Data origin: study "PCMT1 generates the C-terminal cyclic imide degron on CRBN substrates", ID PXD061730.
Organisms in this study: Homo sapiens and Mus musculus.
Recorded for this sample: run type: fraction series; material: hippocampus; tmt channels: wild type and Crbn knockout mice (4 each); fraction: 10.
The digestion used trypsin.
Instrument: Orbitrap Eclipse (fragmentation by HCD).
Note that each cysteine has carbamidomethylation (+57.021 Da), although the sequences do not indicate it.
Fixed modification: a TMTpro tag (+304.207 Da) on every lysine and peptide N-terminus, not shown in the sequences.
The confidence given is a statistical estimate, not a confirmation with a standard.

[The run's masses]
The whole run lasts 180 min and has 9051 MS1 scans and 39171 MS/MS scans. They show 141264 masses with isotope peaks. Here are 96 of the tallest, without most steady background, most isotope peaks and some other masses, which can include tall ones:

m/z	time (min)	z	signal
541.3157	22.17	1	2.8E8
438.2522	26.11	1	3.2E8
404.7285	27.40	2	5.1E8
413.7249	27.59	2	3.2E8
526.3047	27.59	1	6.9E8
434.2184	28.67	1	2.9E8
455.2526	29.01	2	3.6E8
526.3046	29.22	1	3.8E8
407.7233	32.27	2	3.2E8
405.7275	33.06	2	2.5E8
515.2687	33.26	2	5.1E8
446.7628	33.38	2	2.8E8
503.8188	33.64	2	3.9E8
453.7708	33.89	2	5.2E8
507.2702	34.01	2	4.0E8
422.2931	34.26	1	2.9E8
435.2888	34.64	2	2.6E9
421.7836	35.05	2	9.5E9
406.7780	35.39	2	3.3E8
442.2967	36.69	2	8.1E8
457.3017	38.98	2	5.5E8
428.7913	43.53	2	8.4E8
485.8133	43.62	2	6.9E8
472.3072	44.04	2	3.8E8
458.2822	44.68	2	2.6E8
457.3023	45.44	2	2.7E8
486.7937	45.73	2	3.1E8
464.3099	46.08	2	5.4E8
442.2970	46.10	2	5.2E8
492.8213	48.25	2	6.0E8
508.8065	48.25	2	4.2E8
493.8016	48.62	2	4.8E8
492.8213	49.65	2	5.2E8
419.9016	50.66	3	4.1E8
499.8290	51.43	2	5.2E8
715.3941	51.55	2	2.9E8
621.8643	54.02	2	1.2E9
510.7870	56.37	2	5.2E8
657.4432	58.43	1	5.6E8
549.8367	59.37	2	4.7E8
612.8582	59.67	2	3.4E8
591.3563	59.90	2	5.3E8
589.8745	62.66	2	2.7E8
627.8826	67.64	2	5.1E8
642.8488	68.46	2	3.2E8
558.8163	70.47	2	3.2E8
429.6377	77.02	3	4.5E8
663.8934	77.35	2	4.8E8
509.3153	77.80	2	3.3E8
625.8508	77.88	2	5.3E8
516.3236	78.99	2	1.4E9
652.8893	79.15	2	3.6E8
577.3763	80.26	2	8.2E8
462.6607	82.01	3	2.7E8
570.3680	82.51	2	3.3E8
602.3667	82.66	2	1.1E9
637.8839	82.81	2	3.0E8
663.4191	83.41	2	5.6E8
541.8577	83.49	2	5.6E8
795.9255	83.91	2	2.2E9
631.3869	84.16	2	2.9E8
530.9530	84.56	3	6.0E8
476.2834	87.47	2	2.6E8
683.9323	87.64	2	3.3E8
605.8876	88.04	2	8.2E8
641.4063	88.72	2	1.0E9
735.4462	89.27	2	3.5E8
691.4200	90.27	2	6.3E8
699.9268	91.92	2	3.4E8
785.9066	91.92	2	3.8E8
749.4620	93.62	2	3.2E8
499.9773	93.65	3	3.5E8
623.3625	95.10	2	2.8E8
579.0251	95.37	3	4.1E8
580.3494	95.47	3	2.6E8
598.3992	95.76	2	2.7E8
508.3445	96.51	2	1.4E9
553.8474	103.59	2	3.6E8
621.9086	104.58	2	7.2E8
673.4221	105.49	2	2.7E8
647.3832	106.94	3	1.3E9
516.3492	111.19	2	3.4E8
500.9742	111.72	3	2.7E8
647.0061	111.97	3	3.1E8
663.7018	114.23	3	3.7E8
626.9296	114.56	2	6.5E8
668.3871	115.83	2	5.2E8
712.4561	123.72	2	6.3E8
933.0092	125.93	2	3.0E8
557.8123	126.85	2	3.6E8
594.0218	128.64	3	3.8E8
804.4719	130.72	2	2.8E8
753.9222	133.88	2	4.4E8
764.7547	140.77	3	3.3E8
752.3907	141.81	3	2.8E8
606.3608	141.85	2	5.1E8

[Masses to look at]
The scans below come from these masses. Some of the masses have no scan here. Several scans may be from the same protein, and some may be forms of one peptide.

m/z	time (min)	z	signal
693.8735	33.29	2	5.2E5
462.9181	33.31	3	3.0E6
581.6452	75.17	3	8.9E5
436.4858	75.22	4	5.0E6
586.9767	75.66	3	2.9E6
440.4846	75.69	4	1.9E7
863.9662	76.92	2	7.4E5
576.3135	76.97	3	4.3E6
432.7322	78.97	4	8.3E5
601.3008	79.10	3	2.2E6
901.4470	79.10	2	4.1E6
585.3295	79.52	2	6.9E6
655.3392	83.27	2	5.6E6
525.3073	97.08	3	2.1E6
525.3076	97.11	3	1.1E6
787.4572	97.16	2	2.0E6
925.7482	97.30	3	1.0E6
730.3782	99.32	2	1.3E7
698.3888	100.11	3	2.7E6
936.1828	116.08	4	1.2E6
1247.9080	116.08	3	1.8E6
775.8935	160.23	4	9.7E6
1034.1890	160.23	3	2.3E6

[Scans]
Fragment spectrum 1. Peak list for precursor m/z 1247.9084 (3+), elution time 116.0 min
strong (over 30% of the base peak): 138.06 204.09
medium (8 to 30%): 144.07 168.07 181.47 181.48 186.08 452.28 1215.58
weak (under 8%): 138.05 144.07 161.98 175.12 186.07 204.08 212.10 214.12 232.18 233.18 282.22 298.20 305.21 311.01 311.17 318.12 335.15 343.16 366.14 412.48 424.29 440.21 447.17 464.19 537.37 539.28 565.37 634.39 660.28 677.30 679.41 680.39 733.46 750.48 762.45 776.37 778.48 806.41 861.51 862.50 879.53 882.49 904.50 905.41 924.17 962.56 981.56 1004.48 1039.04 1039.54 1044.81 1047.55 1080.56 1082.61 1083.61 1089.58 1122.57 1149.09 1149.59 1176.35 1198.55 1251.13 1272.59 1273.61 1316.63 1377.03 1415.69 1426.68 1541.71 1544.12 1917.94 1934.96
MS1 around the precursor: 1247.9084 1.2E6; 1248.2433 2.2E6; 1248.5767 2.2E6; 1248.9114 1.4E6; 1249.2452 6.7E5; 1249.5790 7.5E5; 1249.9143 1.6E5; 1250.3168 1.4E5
Fragment ions: 138.06 ox HexNAc fragment, 144.07 ox HexNAc fragment, 168.07 ox HexNAc-2H2O, 175.12 y1, 186.08 ox HexNAc-H2O, 204.09 ox HexNAc, 212.10 int(PN), 214.12 int(NV), 305.21 tag ion, 311.17 int(PNV), 318.12 y2-NH3, 335.15 y2, 343.16 int(NVE), 366.14 ox HexHexNAc, 424.29 a1, 440.21 int(PNVE), 447.17 y3-NH3, 452.28 b1, 464.19 y3, 537.37 a2, 539.28 int(PNVEV), 565.37 b2, 660.28 y5-NH3, 677.30 y5, 679.41 b3, 750.48 a4, 776.37 y6, 778.48 b4, 861.51 b5-H2O, 862.50 b5-NH3, 879.53 b5, 905.41 y7, 1004.48 y8, 1047.55 Y0++, 1149.09 Y1++, 1149.59 Y1++ M+1, 1198.55 y10-NH3, 1215.58 y10, 1316.63 y11, 1415.69 y12
Likeliest peptide: FLNVTPNVEVNVECR with an N-glycan of about 1648 Da, composition not settled
Posterior probability: 90%
Lower-ranked matches: none close
Source protein: Sodium/potassium-transporting ATPase subunit beta-2 (Atp1b2, P14231)

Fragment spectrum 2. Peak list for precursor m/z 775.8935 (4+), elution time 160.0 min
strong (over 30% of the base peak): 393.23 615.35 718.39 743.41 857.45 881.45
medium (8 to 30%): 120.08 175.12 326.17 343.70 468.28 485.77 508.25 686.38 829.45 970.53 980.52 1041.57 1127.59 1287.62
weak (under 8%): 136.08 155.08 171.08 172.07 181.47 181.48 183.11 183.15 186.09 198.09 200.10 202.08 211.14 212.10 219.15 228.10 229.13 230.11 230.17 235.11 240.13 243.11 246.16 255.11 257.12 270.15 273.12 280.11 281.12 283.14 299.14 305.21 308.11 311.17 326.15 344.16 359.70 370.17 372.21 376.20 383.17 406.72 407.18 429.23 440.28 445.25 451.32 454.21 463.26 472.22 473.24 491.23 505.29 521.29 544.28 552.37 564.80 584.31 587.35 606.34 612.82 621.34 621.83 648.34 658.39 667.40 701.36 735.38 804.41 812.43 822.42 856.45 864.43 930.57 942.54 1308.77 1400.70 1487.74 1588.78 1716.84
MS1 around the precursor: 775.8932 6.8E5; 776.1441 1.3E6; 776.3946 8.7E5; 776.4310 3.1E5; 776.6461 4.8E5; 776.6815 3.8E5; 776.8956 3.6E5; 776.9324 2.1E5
Fragment ions: 120.08 imm(F), 136.08 imm(Y), 172.07 int(GN), 175.12 y1, 183.15 int(PL-CO), 186.09 int(GGA), 200.10 int(GAA), 202.08 int(SGG), 211.14 int(PL), 212.10 int(GAT-H2O), 229.13 y2-NH3, 230.11 int(GAT), 243.11 int(AGN), 246.16 y2, 257.12 int(GGAA), 273.12 int(ASGG), 280.11 int(CF-CO), 305.21 tag ion, 308.11 int(CF), 311.17 y5++, 326.17 int(PLD), 359.70 y6++, 376.20 y3-NH3, 393.23 y3, 407.18 int(CFV), 440.28 a1, 468.28 b1, 473.24 int(PLDF), 491.23 y4-NH3, 508.25 y4, 544.28 int(PLDFA), 587.35 a2, 615.35 b2, 621.34 y5, 658.39 a3, 686.38 b3, 701.36 y6-NH3, 718.39 y6, 743.41 b4, 829.45 a5, 857.45 b5, 864.43 y7-NH3, 881.45 y7, 942.54 a6, 970.53 b6, 980.52 y8, 1041.57 b7, 1127.59 y9, 1287.62 y10, 1400.70 y11, 1487.74 y12, 1588.78 y13, 1716.84 y15
Likeliest peptide: YFAGNLASGGAAGATSLCFVYPLDFAR
Posterior probability: 99%
Lower-ranked matches: none close
Source protein: ADP/ATP translocase 2 (Slc25a5, P51881) (or a close relative)

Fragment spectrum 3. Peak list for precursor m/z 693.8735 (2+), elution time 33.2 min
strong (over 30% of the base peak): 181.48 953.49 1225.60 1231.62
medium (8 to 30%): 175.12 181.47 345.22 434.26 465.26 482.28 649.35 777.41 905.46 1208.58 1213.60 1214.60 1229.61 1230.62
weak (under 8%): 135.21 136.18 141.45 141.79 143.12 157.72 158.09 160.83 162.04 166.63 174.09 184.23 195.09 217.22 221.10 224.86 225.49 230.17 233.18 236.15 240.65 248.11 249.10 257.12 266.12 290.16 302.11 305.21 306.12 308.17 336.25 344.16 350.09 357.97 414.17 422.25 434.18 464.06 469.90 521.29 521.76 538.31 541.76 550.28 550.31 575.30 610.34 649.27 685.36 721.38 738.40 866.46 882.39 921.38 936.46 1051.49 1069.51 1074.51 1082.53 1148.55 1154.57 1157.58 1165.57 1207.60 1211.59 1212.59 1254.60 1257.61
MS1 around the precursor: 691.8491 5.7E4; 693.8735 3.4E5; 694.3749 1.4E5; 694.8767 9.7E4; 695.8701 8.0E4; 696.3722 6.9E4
Fragment ions: 158.09 y1-NH3, 175.12 y1, 305.21 tag ion, 308.17 int(HGL), 344.16 int(SQQ), 345.22 y3, 434.26 b1, 465.26 y4-NH3, 482.28 y4, 521.29 b2, 521.76 b6++, 541.76 b7-NH3++, 550.28 b7++, 610.34 y5, 649.35 b3, 685.36 precursor-NH3++, 721.38 y6-NH3, 738.40 y6, 777.41 b4, 866.46 y7, 905.46 b5, 936.46 y8-NH3, 953.49 y8
Likeliest peptide: ESQQQHGLR
Posterior probability: 99%
Lower-ranked matches: none close
Source protein: Signal recognition particle subunit SRP68 (Srp68, Q8BMA6)

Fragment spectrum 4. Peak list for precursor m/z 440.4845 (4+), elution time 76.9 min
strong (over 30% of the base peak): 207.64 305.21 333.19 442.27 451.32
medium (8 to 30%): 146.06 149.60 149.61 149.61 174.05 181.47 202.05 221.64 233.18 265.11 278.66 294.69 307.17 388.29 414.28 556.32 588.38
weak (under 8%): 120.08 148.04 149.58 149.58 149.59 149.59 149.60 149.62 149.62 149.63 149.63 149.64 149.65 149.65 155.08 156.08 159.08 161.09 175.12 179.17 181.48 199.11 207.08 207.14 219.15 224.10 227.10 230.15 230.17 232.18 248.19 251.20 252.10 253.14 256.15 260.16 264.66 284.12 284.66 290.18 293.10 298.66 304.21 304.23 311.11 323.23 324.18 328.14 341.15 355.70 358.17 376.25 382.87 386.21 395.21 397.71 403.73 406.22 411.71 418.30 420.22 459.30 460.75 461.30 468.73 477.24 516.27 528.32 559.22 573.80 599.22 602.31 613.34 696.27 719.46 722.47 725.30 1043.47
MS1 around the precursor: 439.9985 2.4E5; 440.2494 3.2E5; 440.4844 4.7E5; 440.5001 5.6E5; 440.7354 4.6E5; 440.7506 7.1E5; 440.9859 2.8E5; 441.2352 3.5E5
Fragment ions: 221.64 b1++, 278.66 b2++, 284.12 int(GPE), 294.69 y2++, 298.66 b3-NH3++, 305.21 tag ion, 307.17 b3++, 341.15 int(PEN), 355.70 b4++, 382.87 y6+++, 395.21 y3-NH3++, 403.73 y3++, 411.71 b5-NH3++, 414.28 a1, 420.22 b5++, 442.27 b1, 451.32 y1, 460.75 y4++, 468.73 b6-NH3++, 477.24 b6++, 516.27 y5-H2O++, 528.32 a2, 556.32 b2, 559.22 int(PENW(diox)), 573.80 y6++, 588.38 y2, 599.22 int(ENW(diox)H), 602.31 y7++, 613.34 b3, 696.27 int(PENW(diox)H)
Likeliest peptide: HNGPENW(diox)HK
Posterior probability: 90%
Lower-ranked matches: none close
Source protein: Carbonic anhydrase 2 (Ca2, P00920)

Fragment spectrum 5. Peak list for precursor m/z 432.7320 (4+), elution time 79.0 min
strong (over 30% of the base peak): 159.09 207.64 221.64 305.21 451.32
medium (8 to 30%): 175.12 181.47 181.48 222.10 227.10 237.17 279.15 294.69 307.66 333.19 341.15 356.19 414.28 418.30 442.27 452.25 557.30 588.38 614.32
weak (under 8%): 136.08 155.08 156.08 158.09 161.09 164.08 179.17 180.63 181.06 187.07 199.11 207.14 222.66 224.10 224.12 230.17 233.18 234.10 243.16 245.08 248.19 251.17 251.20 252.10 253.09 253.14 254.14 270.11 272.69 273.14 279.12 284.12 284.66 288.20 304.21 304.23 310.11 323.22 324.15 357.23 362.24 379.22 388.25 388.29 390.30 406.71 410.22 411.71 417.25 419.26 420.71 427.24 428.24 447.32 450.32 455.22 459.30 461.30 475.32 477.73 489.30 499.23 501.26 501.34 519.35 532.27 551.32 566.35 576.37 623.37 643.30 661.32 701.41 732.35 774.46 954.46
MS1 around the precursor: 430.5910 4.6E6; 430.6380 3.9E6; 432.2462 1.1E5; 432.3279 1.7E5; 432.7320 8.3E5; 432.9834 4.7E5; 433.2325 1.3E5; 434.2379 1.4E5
Compared with scan 4, this peptide measures about 31.01 Da lighter. The peaks in common include that scan's b1, b1++, y1, y2 and y2++.
Fragment ions: 159.09 imm(W), 221.64 b1++, 270.11 int(N(deam)GP), 279.15 b2++, 284.12 int(GPE), 294.69 y2++, 305.21 tag ion, 307.66 b3++, 341.15 int(PEN), 356.19 b4++, 379.22 y3-NH3++, 411.71 b5-H2O++, 414.28 a1, 420.71 b5++, 442.27 b1, 451.32 y1, 477.73 b6++, 557.30 b2, 588.38 y2, 614.32 b3, 774.46 y3, 954.46 b6
Likeliest peptide: HN(deam)GPENWHK
Posterior probability: 99%
Lower-ranked matches: none close
Source protein: Carbonic anhydrase 2 (Ca2, P00920)

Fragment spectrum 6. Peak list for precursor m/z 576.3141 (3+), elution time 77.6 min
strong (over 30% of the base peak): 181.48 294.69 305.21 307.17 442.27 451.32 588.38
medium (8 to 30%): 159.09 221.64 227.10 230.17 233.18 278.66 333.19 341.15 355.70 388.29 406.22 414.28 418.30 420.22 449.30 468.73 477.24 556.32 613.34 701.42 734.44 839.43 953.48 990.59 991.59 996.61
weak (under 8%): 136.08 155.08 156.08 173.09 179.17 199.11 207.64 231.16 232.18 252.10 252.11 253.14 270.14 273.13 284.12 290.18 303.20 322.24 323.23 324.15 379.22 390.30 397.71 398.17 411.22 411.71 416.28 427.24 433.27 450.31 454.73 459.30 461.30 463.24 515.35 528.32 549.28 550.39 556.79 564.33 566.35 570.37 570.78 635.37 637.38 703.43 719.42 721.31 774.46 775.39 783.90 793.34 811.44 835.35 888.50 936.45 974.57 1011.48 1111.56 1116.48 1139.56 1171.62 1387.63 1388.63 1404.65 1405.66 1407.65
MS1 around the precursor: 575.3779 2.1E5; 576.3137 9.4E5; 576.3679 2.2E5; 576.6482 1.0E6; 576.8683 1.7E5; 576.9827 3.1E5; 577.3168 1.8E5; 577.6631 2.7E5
Against scan 5, the neutral mass is about 0.98 Da lighter. Recurring here: that scan's b1, b1++, y1, y2, y2++ and y3. Shifted by that mass, divided by the ion's charge: that scan's b2 to 556.32, b2++ to 278.66, b3 to 613.34, b3++ to 307.17, b4++ to 355.70.
Fragment ions: 155.08 int(GP), 159.09 imm(W), 199.11 int(PE-CO), 221.64 b1++, 227.10 int(PE), 278.66 b2++, 284.12 int(GPE), 294.69 y2++, 305.21 tag ion, 307.17 b3++, 324.15 int(WH), 341.15 int(PEN), 355.70 b4++, 379.22 y3-NH3++, 398.17 int(NGPE), 411.22 b5-H2O++, 411.71 b5-NH3++, 414.28 a1, 420.22 b5++, 442.27 b1, 451.32 y1, 468.73 b6-NH3++, 477.24 b6++, 528.32 a2, 549.28 y6-NH3++, 556.32 b2, 570.37 y2-H2O, 588.38 y2, 613.34 b3, 774.46 y3, 811.44 a5, 839.43 b5, 888.50 y4, 936.45 b6-NH3, 953.48 b6, 1111.56 a7, 1139.56 b7, 1171.62 y7
Likeliest peptide: HNGPENWHK
Posterior probability: 99%
Lower-ranked matches: none close
Source protein: Carbonic anhydrase 2 (Ca2, P00920)

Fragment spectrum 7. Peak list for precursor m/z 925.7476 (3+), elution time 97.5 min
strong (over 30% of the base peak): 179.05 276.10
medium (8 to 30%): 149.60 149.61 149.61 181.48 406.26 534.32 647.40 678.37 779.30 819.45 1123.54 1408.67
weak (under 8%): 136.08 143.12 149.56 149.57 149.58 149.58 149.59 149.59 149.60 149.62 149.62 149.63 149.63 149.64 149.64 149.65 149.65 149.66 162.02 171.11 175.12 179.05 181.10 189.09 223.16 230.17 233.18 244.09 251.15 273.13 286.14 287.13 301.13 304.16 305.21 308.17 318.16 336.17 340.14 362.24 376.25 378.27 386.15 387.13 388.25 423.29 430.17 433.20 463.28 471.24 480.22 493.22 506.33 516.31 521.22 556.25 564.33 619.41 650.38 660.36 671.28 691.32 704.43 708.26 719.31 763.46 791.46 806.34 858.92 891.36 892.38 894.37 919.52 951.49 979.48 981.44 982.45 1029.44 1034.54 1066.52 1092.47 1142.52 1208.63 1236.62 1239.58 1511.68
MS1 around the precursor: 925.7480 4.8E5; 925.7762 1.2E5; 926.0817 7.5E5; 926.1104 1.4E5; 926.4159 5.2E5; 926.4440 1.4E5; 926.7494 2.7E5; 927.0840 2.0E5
Fragment ions: 136.08 imm(Y), 143.12 int(LG-CO), 171.11 int(LG), 179.05 y1, 189.09 int(ST), 273.13 int(HY-CO), 276.10 y2, 286.14 int(LGD), 287.13 int(TGQ), 301.13 int(HY), 305.21 tag ion, 318.16 int(PTH-H2O), 336.17 int(PTH), 378.27 a1, 386.15 y3-H2O, 387.13 y3-NH3, 406.26 b1, 506.33 a2, 516.31 b2-H2O, 521.22 int(HYGY), 534.32 b2, 556.25 int(PTHYG), 619.41 a3, 647.40 b3, 704.43 b4, 719.31 int(PTHYGY), 791.46 a5, 819.45 b5, 951.49 a6, 979.48 b6, 1066.52 b7, 1123.54 b8, 1208.63 a9, 1236.62 b9, 1408.67 b11
Likeliest peptide: TQLGDCSGIGDPTHYGYSTGQPC
Posterior probability: 99%
Lower-ranked matches: none close
Source protein: Sodium/potassium-transporting ATPase subunit beta-2 (Atp1b2, P14231)

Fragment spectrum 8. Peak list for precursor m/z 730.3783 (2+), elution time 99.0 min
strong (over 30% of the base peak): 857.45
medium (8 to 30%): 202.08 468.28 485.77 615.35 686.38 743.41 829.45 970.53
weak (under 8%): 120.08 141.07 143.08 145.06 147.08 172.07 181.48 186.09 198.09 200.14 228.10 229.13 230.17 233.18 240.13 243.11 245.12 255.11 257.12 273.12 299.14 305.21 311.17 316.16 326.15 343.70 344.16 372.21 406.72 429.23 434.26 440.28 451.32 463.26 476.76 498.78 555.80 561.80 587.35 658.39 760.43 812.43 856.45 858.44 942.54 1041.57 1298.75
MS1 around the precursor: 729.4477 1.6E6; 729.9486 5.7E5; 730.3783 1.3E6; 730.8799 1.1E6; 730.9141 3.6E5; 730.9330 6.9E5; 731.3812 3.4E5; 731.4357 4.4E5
Compared with scan 2, the neutral mass is about 1640.80 Da lighter. The peaks in common include that scan's b1, b2, b3, b4, b5, b6 and b7.
Fragment ions: 120.08 imm(F), 143.08 int(AA), 145.06 int(SG), 147.08 y2, 172.07 int(GN), 186.09 int(GGA), 202.08 int(SGG), 243.11 int(AGN), 257.12 y4-H2O, 273.12 int(ASGG), 305.21 tag ion, 440.28 a1, 468.28 b1, 587.35 a2, 615.35 b2, 658.39 a3, 686.38 b3, 743.41 b4, 829.45 a5, 857.45 b5, 942.54 a6, 970.53 b6, 1041.57 b7
Likeliest peptide: YFAGNLASGGAAG
Posterior probability: 99%
Lower-ranked matches: none close
Source protein: ADP/ATP translocase 2 (Slc25a5, P51881) (or a close relative)

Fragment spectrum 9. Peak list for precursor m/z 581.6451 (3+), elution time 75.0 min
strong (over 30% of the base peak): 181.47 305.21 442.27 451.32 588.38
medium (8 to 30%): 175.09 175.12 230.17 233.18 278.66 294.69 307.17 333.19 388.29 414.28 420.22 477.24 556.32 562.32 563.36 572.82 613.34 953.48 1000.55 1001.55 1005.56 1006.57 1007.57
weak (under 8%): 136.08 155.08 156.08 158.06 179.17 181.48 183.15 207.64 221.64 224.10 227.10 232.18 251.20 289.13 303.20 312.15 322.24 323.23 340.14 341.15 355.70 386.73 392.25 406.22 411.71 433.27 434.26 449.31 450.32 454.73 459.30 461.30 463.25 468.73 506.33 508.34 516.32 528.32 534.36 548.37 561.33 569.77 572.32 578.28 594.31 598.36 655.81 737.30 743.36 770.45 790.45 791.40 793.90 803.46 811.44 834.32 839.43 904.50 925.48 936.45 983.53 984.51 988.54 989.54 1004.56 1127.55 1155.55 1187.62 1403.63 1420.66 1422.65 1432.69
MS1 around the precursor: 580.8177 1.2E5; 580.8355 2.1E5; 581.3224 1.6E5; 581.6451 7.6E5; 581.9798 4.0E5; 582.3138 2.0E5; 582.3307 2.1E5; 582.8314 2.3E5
Against scan 6, this peptide measures about 15.99 Da heavier. Recurring here: that scan's b4++, b5, b5++, b6, b6++, y1, y2 and y2++. Moved by the same mass: scan 6's b7 to 1155.55, y3 to 790.45, y4 to 904.50, y7 to 1187.62.
Fragment ions: 155.08 int(GP), 221.64 b1++, 227.10 int(PE), 278.66 b2++, 294.69 y2++, 305.21 tag ion, 307.17 b3++, 312.15 int(W(ox)H-CO), 340.14 int(W(ox)H), 341.15 int(PEN), 355.70 b4++, 411.71 b5-NH3++, 414.28 a1, 420.22 b5++, 442.27 b1, 451.32 y1, 468.73 b6-NH3++, 477.24 b6++, 528.32 a2, 556.32 b2, 569.77 b7-NH3++, 578.28 b7++, 588.38 y2, 594.31 y7++, 613.34 b3, 790.45 y3, 811.44 a5, 839.43 b5, 904.50 y4, 925.48 a6, 936.45 b6-NH3, 953.48 b6, 1127.55 a7, 1155.55 b7, 1187.62 y7
Likeliest peptide: HNGPENW(ox)HK
Posterior probability: 90%
Lower-ranked matches: none close
Source protein: Carbonic anhydrase 2 (Ca2, P00920)

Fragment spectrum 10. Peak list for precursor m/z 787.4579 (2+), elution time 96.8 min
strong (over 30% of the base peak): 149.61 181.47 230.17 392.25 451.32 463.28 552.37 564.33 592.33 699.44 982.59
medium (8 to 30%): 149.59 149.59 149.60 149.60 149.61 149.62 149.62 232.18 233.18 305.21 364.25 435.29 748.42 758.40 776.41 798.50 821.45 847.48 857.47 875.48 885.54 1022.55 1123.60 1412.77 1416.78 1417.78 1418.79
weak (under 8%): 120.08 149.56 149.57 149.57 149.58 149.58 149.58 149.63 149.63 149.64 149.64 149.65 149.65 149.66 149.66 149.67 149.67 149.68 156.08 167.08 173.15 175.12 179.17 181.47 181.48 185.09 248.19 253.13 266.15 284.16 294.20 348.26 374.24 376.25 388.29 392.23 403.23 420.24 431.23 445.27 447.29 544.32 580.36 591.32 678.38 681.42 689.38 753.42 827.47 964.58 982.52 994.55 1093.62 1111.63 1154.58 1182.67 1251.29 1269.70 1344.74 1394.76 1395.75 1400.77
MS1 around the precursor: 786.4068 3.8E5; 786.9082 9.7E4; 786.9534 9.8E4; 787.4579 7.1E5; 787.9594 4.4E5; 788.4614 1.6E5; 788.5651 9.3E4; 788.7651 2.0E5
Fragment ions: 120.08 imm(F), 167.08 int(PS-H2O), 185.09 int(PS), 266.15 int(PSV-H2O), 284.16 int(PSV), 305.21 tag ion, 364.25 a1, 392.25 b1, 431.23 int(PSVF), 435.29 a2, 445.27 b2-H2O, 451.32 y1, 463.28 b2, 552.37 y2, 564.33 a3, 592.33 b3, 681.42 y3-H2O, 689.38 b4, 699.44 y3, 748.42 a5, 758.40 b5-H2O, 776.41 b5, 798.50 y4, 847.48 a6, 857.47 b6-H2O, 875.48 b6, 885.54 y5, 964.58 y6-H2O, 982.59 y6, 994.55 a7, 1022.55 b7, 1093.62 y7-H2O, 1111.63 y7, 1123.60 b8, 1182.67 y8
Likeliest peptide: SAEPSVFTK
Posterior probability: 99%
Lower-ranked matches: none close
Source protein: Glutamate receptor 3 (Gria3, Q9Z2W9)

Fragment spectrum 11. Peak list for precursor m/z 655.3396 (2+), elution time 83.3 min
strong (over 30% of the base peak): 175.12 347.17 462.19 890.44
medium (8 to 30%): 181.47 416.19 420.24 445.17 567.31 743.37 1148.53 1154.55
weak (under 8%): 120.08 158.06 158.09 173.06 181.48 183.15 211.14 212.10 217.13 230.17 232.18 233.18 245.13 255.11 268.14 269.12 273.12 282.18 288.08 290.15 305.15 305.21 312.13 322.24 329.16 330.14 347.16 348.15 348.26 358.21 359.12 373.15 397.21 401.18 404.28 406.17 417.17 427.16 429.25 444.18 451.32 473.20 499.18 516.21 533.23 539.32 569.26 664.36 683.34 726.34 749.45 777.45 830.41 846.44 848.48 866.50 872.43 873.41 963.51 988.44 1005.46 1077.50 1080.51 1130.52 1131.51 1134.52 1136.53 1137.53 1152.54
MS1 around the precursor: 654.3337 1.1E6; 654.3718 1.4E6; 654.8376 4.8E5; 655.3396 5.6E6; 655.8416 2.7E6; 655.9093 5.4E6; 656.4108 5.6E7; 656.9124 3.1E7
Fragment ions: 120.08 imm(F), 158.09 y1-NH3, 173.06 int(N(deam)G), 175.12 y1, 183.15 int(PI-CO), 211.14 int(PI), 217.13 int(FP-CO), 245.13 int(FP), 273.12 y2-NH3, 282.18 int(PIA), 288.08 int(N(deam)GD), 290.15 y2, 305.21 tag ion, 329.16 y3-H2O, 330.14 y3-NH3, 347.17 y3, 358.21 int(FPI), 359.12 int(AN(deam)GD), 397.21 int(PIAN(deam)), 420.24 b1, 429.25 int(FPIA), 444.18 y4-H2O, 445.17 y4-NH3, 462.19 y4, 516.21 y5-NH3, 533.23 y5, 539.32 a2, 567.31 b2, 569.26 int(PIAN(deam)GD), 664.36 b3, 726.34 y7-NH3, 743.37 y7, 749.45 a4, 777.45 b4, 848.48 b5, 872.43 y8-H2O, 873.41 y8-NH3, 890.44 y8, 963.51 b6
Likeliest peptide: DFPIAN(deam)GDR
Posterior probability: 99%
Lower-ranked matches: none close
Source protein: Carbonic anhydrase 2 (Ca2, P00920)

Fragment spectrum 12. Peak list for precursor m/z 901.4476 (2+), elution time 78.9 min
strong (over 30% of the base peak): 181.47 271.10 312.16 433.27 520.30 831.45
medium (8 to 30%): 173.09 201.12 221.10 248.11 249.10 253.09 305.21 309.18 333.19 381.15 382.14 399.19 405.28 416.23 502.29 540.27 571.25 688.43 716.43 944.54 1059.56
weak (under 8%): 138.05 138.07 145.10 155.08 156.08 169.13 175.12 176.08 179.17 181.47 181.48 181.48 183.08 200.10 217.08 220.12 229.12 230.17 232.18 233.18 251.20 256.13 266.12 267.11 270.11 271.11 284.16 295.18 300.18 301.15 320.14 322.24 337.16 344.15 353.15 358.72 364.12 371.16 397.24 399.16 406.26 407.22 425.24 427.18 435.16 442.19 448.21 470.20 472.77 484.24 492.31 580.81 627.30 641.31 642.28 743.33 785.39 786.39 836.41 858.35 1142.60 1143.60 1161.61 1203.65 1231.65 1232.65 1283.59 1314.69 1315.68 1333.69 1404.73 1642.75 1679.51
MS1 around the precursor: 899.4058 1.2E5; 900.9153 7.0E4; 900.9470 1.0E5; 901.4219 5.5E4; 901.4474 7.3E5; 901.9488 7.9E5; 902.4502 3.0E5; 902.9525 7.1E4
Fragment ions: 145.10 int(TA-CO), 155.08 int(TA-H2O), 173.09 int(TA), 200.10 int(AQ), 201.12 int(DI-CO), 217.08 int(DT), 229.12 int(DI), 253.09 y2-H2O, 266.12 int(QH), 271.10 y2, 284.16 int(SPV), 301.15 int(TAQ), 305.21 tag ion, 312.16 int(PVD), 337.16 int(AQH), 344.15 int(DID), 381.15 y3-H2O, 382.14 y3-NH3, 399.16 y3, 399.19 int(SPVD), 405.28 a1, 425.24 int(PVDI), 433.27 b1, 470.20 y4, 492.31 a2, 502.29 b2-H2O, 520.30 b2, 540.27 int(PVDID), 571.25 y5, 641.31 int(PVDIDT), 642.28 y6, 688.43 a4, 716.43 b4, 743.33 y7, 831.45 b5, 858.35 y8, 944.54 b6, 1059.56 b7, 1142.60 b8-H2O, 1143.60 b8-H2O M+1, 1203.65 a9, 1231.65 b9, 1232.65 b9 M+1, 1314.69 b10-H2O
Likeliest peptide: QSPVDIDTATAQHD
Posterior probability: 99%
Lower-ranked matches: none close
Source protein: Carbonic anhydrase 2 (Ca2, P00920)

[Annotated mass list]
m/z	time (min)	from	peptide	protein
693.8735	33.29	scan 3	ESQQQHGLR	Srp68
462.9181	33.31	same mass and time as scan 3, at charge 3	ESQQQHGLR	Srp68
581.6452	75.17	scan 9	HNGPENW(ox)HK	Ca2
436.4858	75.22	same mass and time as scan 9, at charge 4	HNGPENW(ox)HK	Ca2
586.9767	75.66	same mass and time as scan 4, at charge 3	HNGPENW(diox)HK	Ca2
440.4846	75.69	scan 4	HNGPENW(diox)HK	Ca2
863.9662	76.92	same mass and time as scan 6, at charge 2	HNGPENWHK	Ca2
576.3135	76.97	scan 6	HNGPENWHK	Ca2
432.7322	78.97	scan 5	HN(deam)GPENWHK	Ca2
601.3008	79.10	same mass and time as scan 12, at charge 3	QSPVDIDTATAQHD	Ca2
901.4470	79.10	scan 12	QSPVDIDTATAQHD	Ca2
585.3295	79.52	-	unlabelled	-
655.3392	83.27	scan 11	DFPIAN(deam)GDR	Ca2
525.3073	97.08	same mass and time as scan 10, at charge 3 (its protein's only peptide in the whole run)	SAEPSVFTK	Gria3 (rests on one peptide)
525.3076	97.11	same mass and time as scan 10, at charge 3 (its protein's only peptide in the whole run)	SAEPSVFTK	Gria3 (rests on one peptide)
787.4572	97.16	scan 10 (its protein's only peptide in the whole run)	SAEPSVFTK	Gria3 (rests on one peptide)
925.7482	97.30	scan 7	TQLGDCSGIGDPTHYGYSTGQPC	Atp1b2
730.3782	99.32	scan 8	YFAGNLASGGAAG	Slc25a5 (or a close relative)
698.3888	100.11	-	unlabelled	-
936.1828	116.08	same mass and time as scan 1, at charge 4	FLNVTPNVEVNVECR with an N-glycan of about 1648 Da, composition not settled	Atp1b2
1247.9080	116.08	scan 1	FLNVTPNVEVNVECR carrying about 1648 Da of N-glycan of unsettled composition	Atp1b2
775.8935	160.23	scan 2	YFAGNLASGGAAGATSLCFVYPLDFAR	Slc25a5 (or a close relative)
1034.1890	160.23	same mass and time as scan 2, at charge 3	YFAGNLASGGAAGATSLCFVYPLDFAR	Slc25a5 (or a close relative)

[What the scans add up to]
- Scans 1 and 7: 2 peptides of Sodium/potassium-transporting ATPase subunit beta-2 (Atp1b2, P14231). These scans cover residues 155-177 and 248-262 of its 290 residues.
- Scans 2 and 8: 2 peptides of ADP/ATP translocase 2 (Slc25a5, P51881). These scans cover residues 112-138 of its 298 residues. Each could also come from a close relative.
- Scans 4, 5, 6, 9, 11 and 12: 3 peptides of Carbonic anhydrase 2 (Ca2, P00920). These scans cover residues 10-41 of its 260 residues.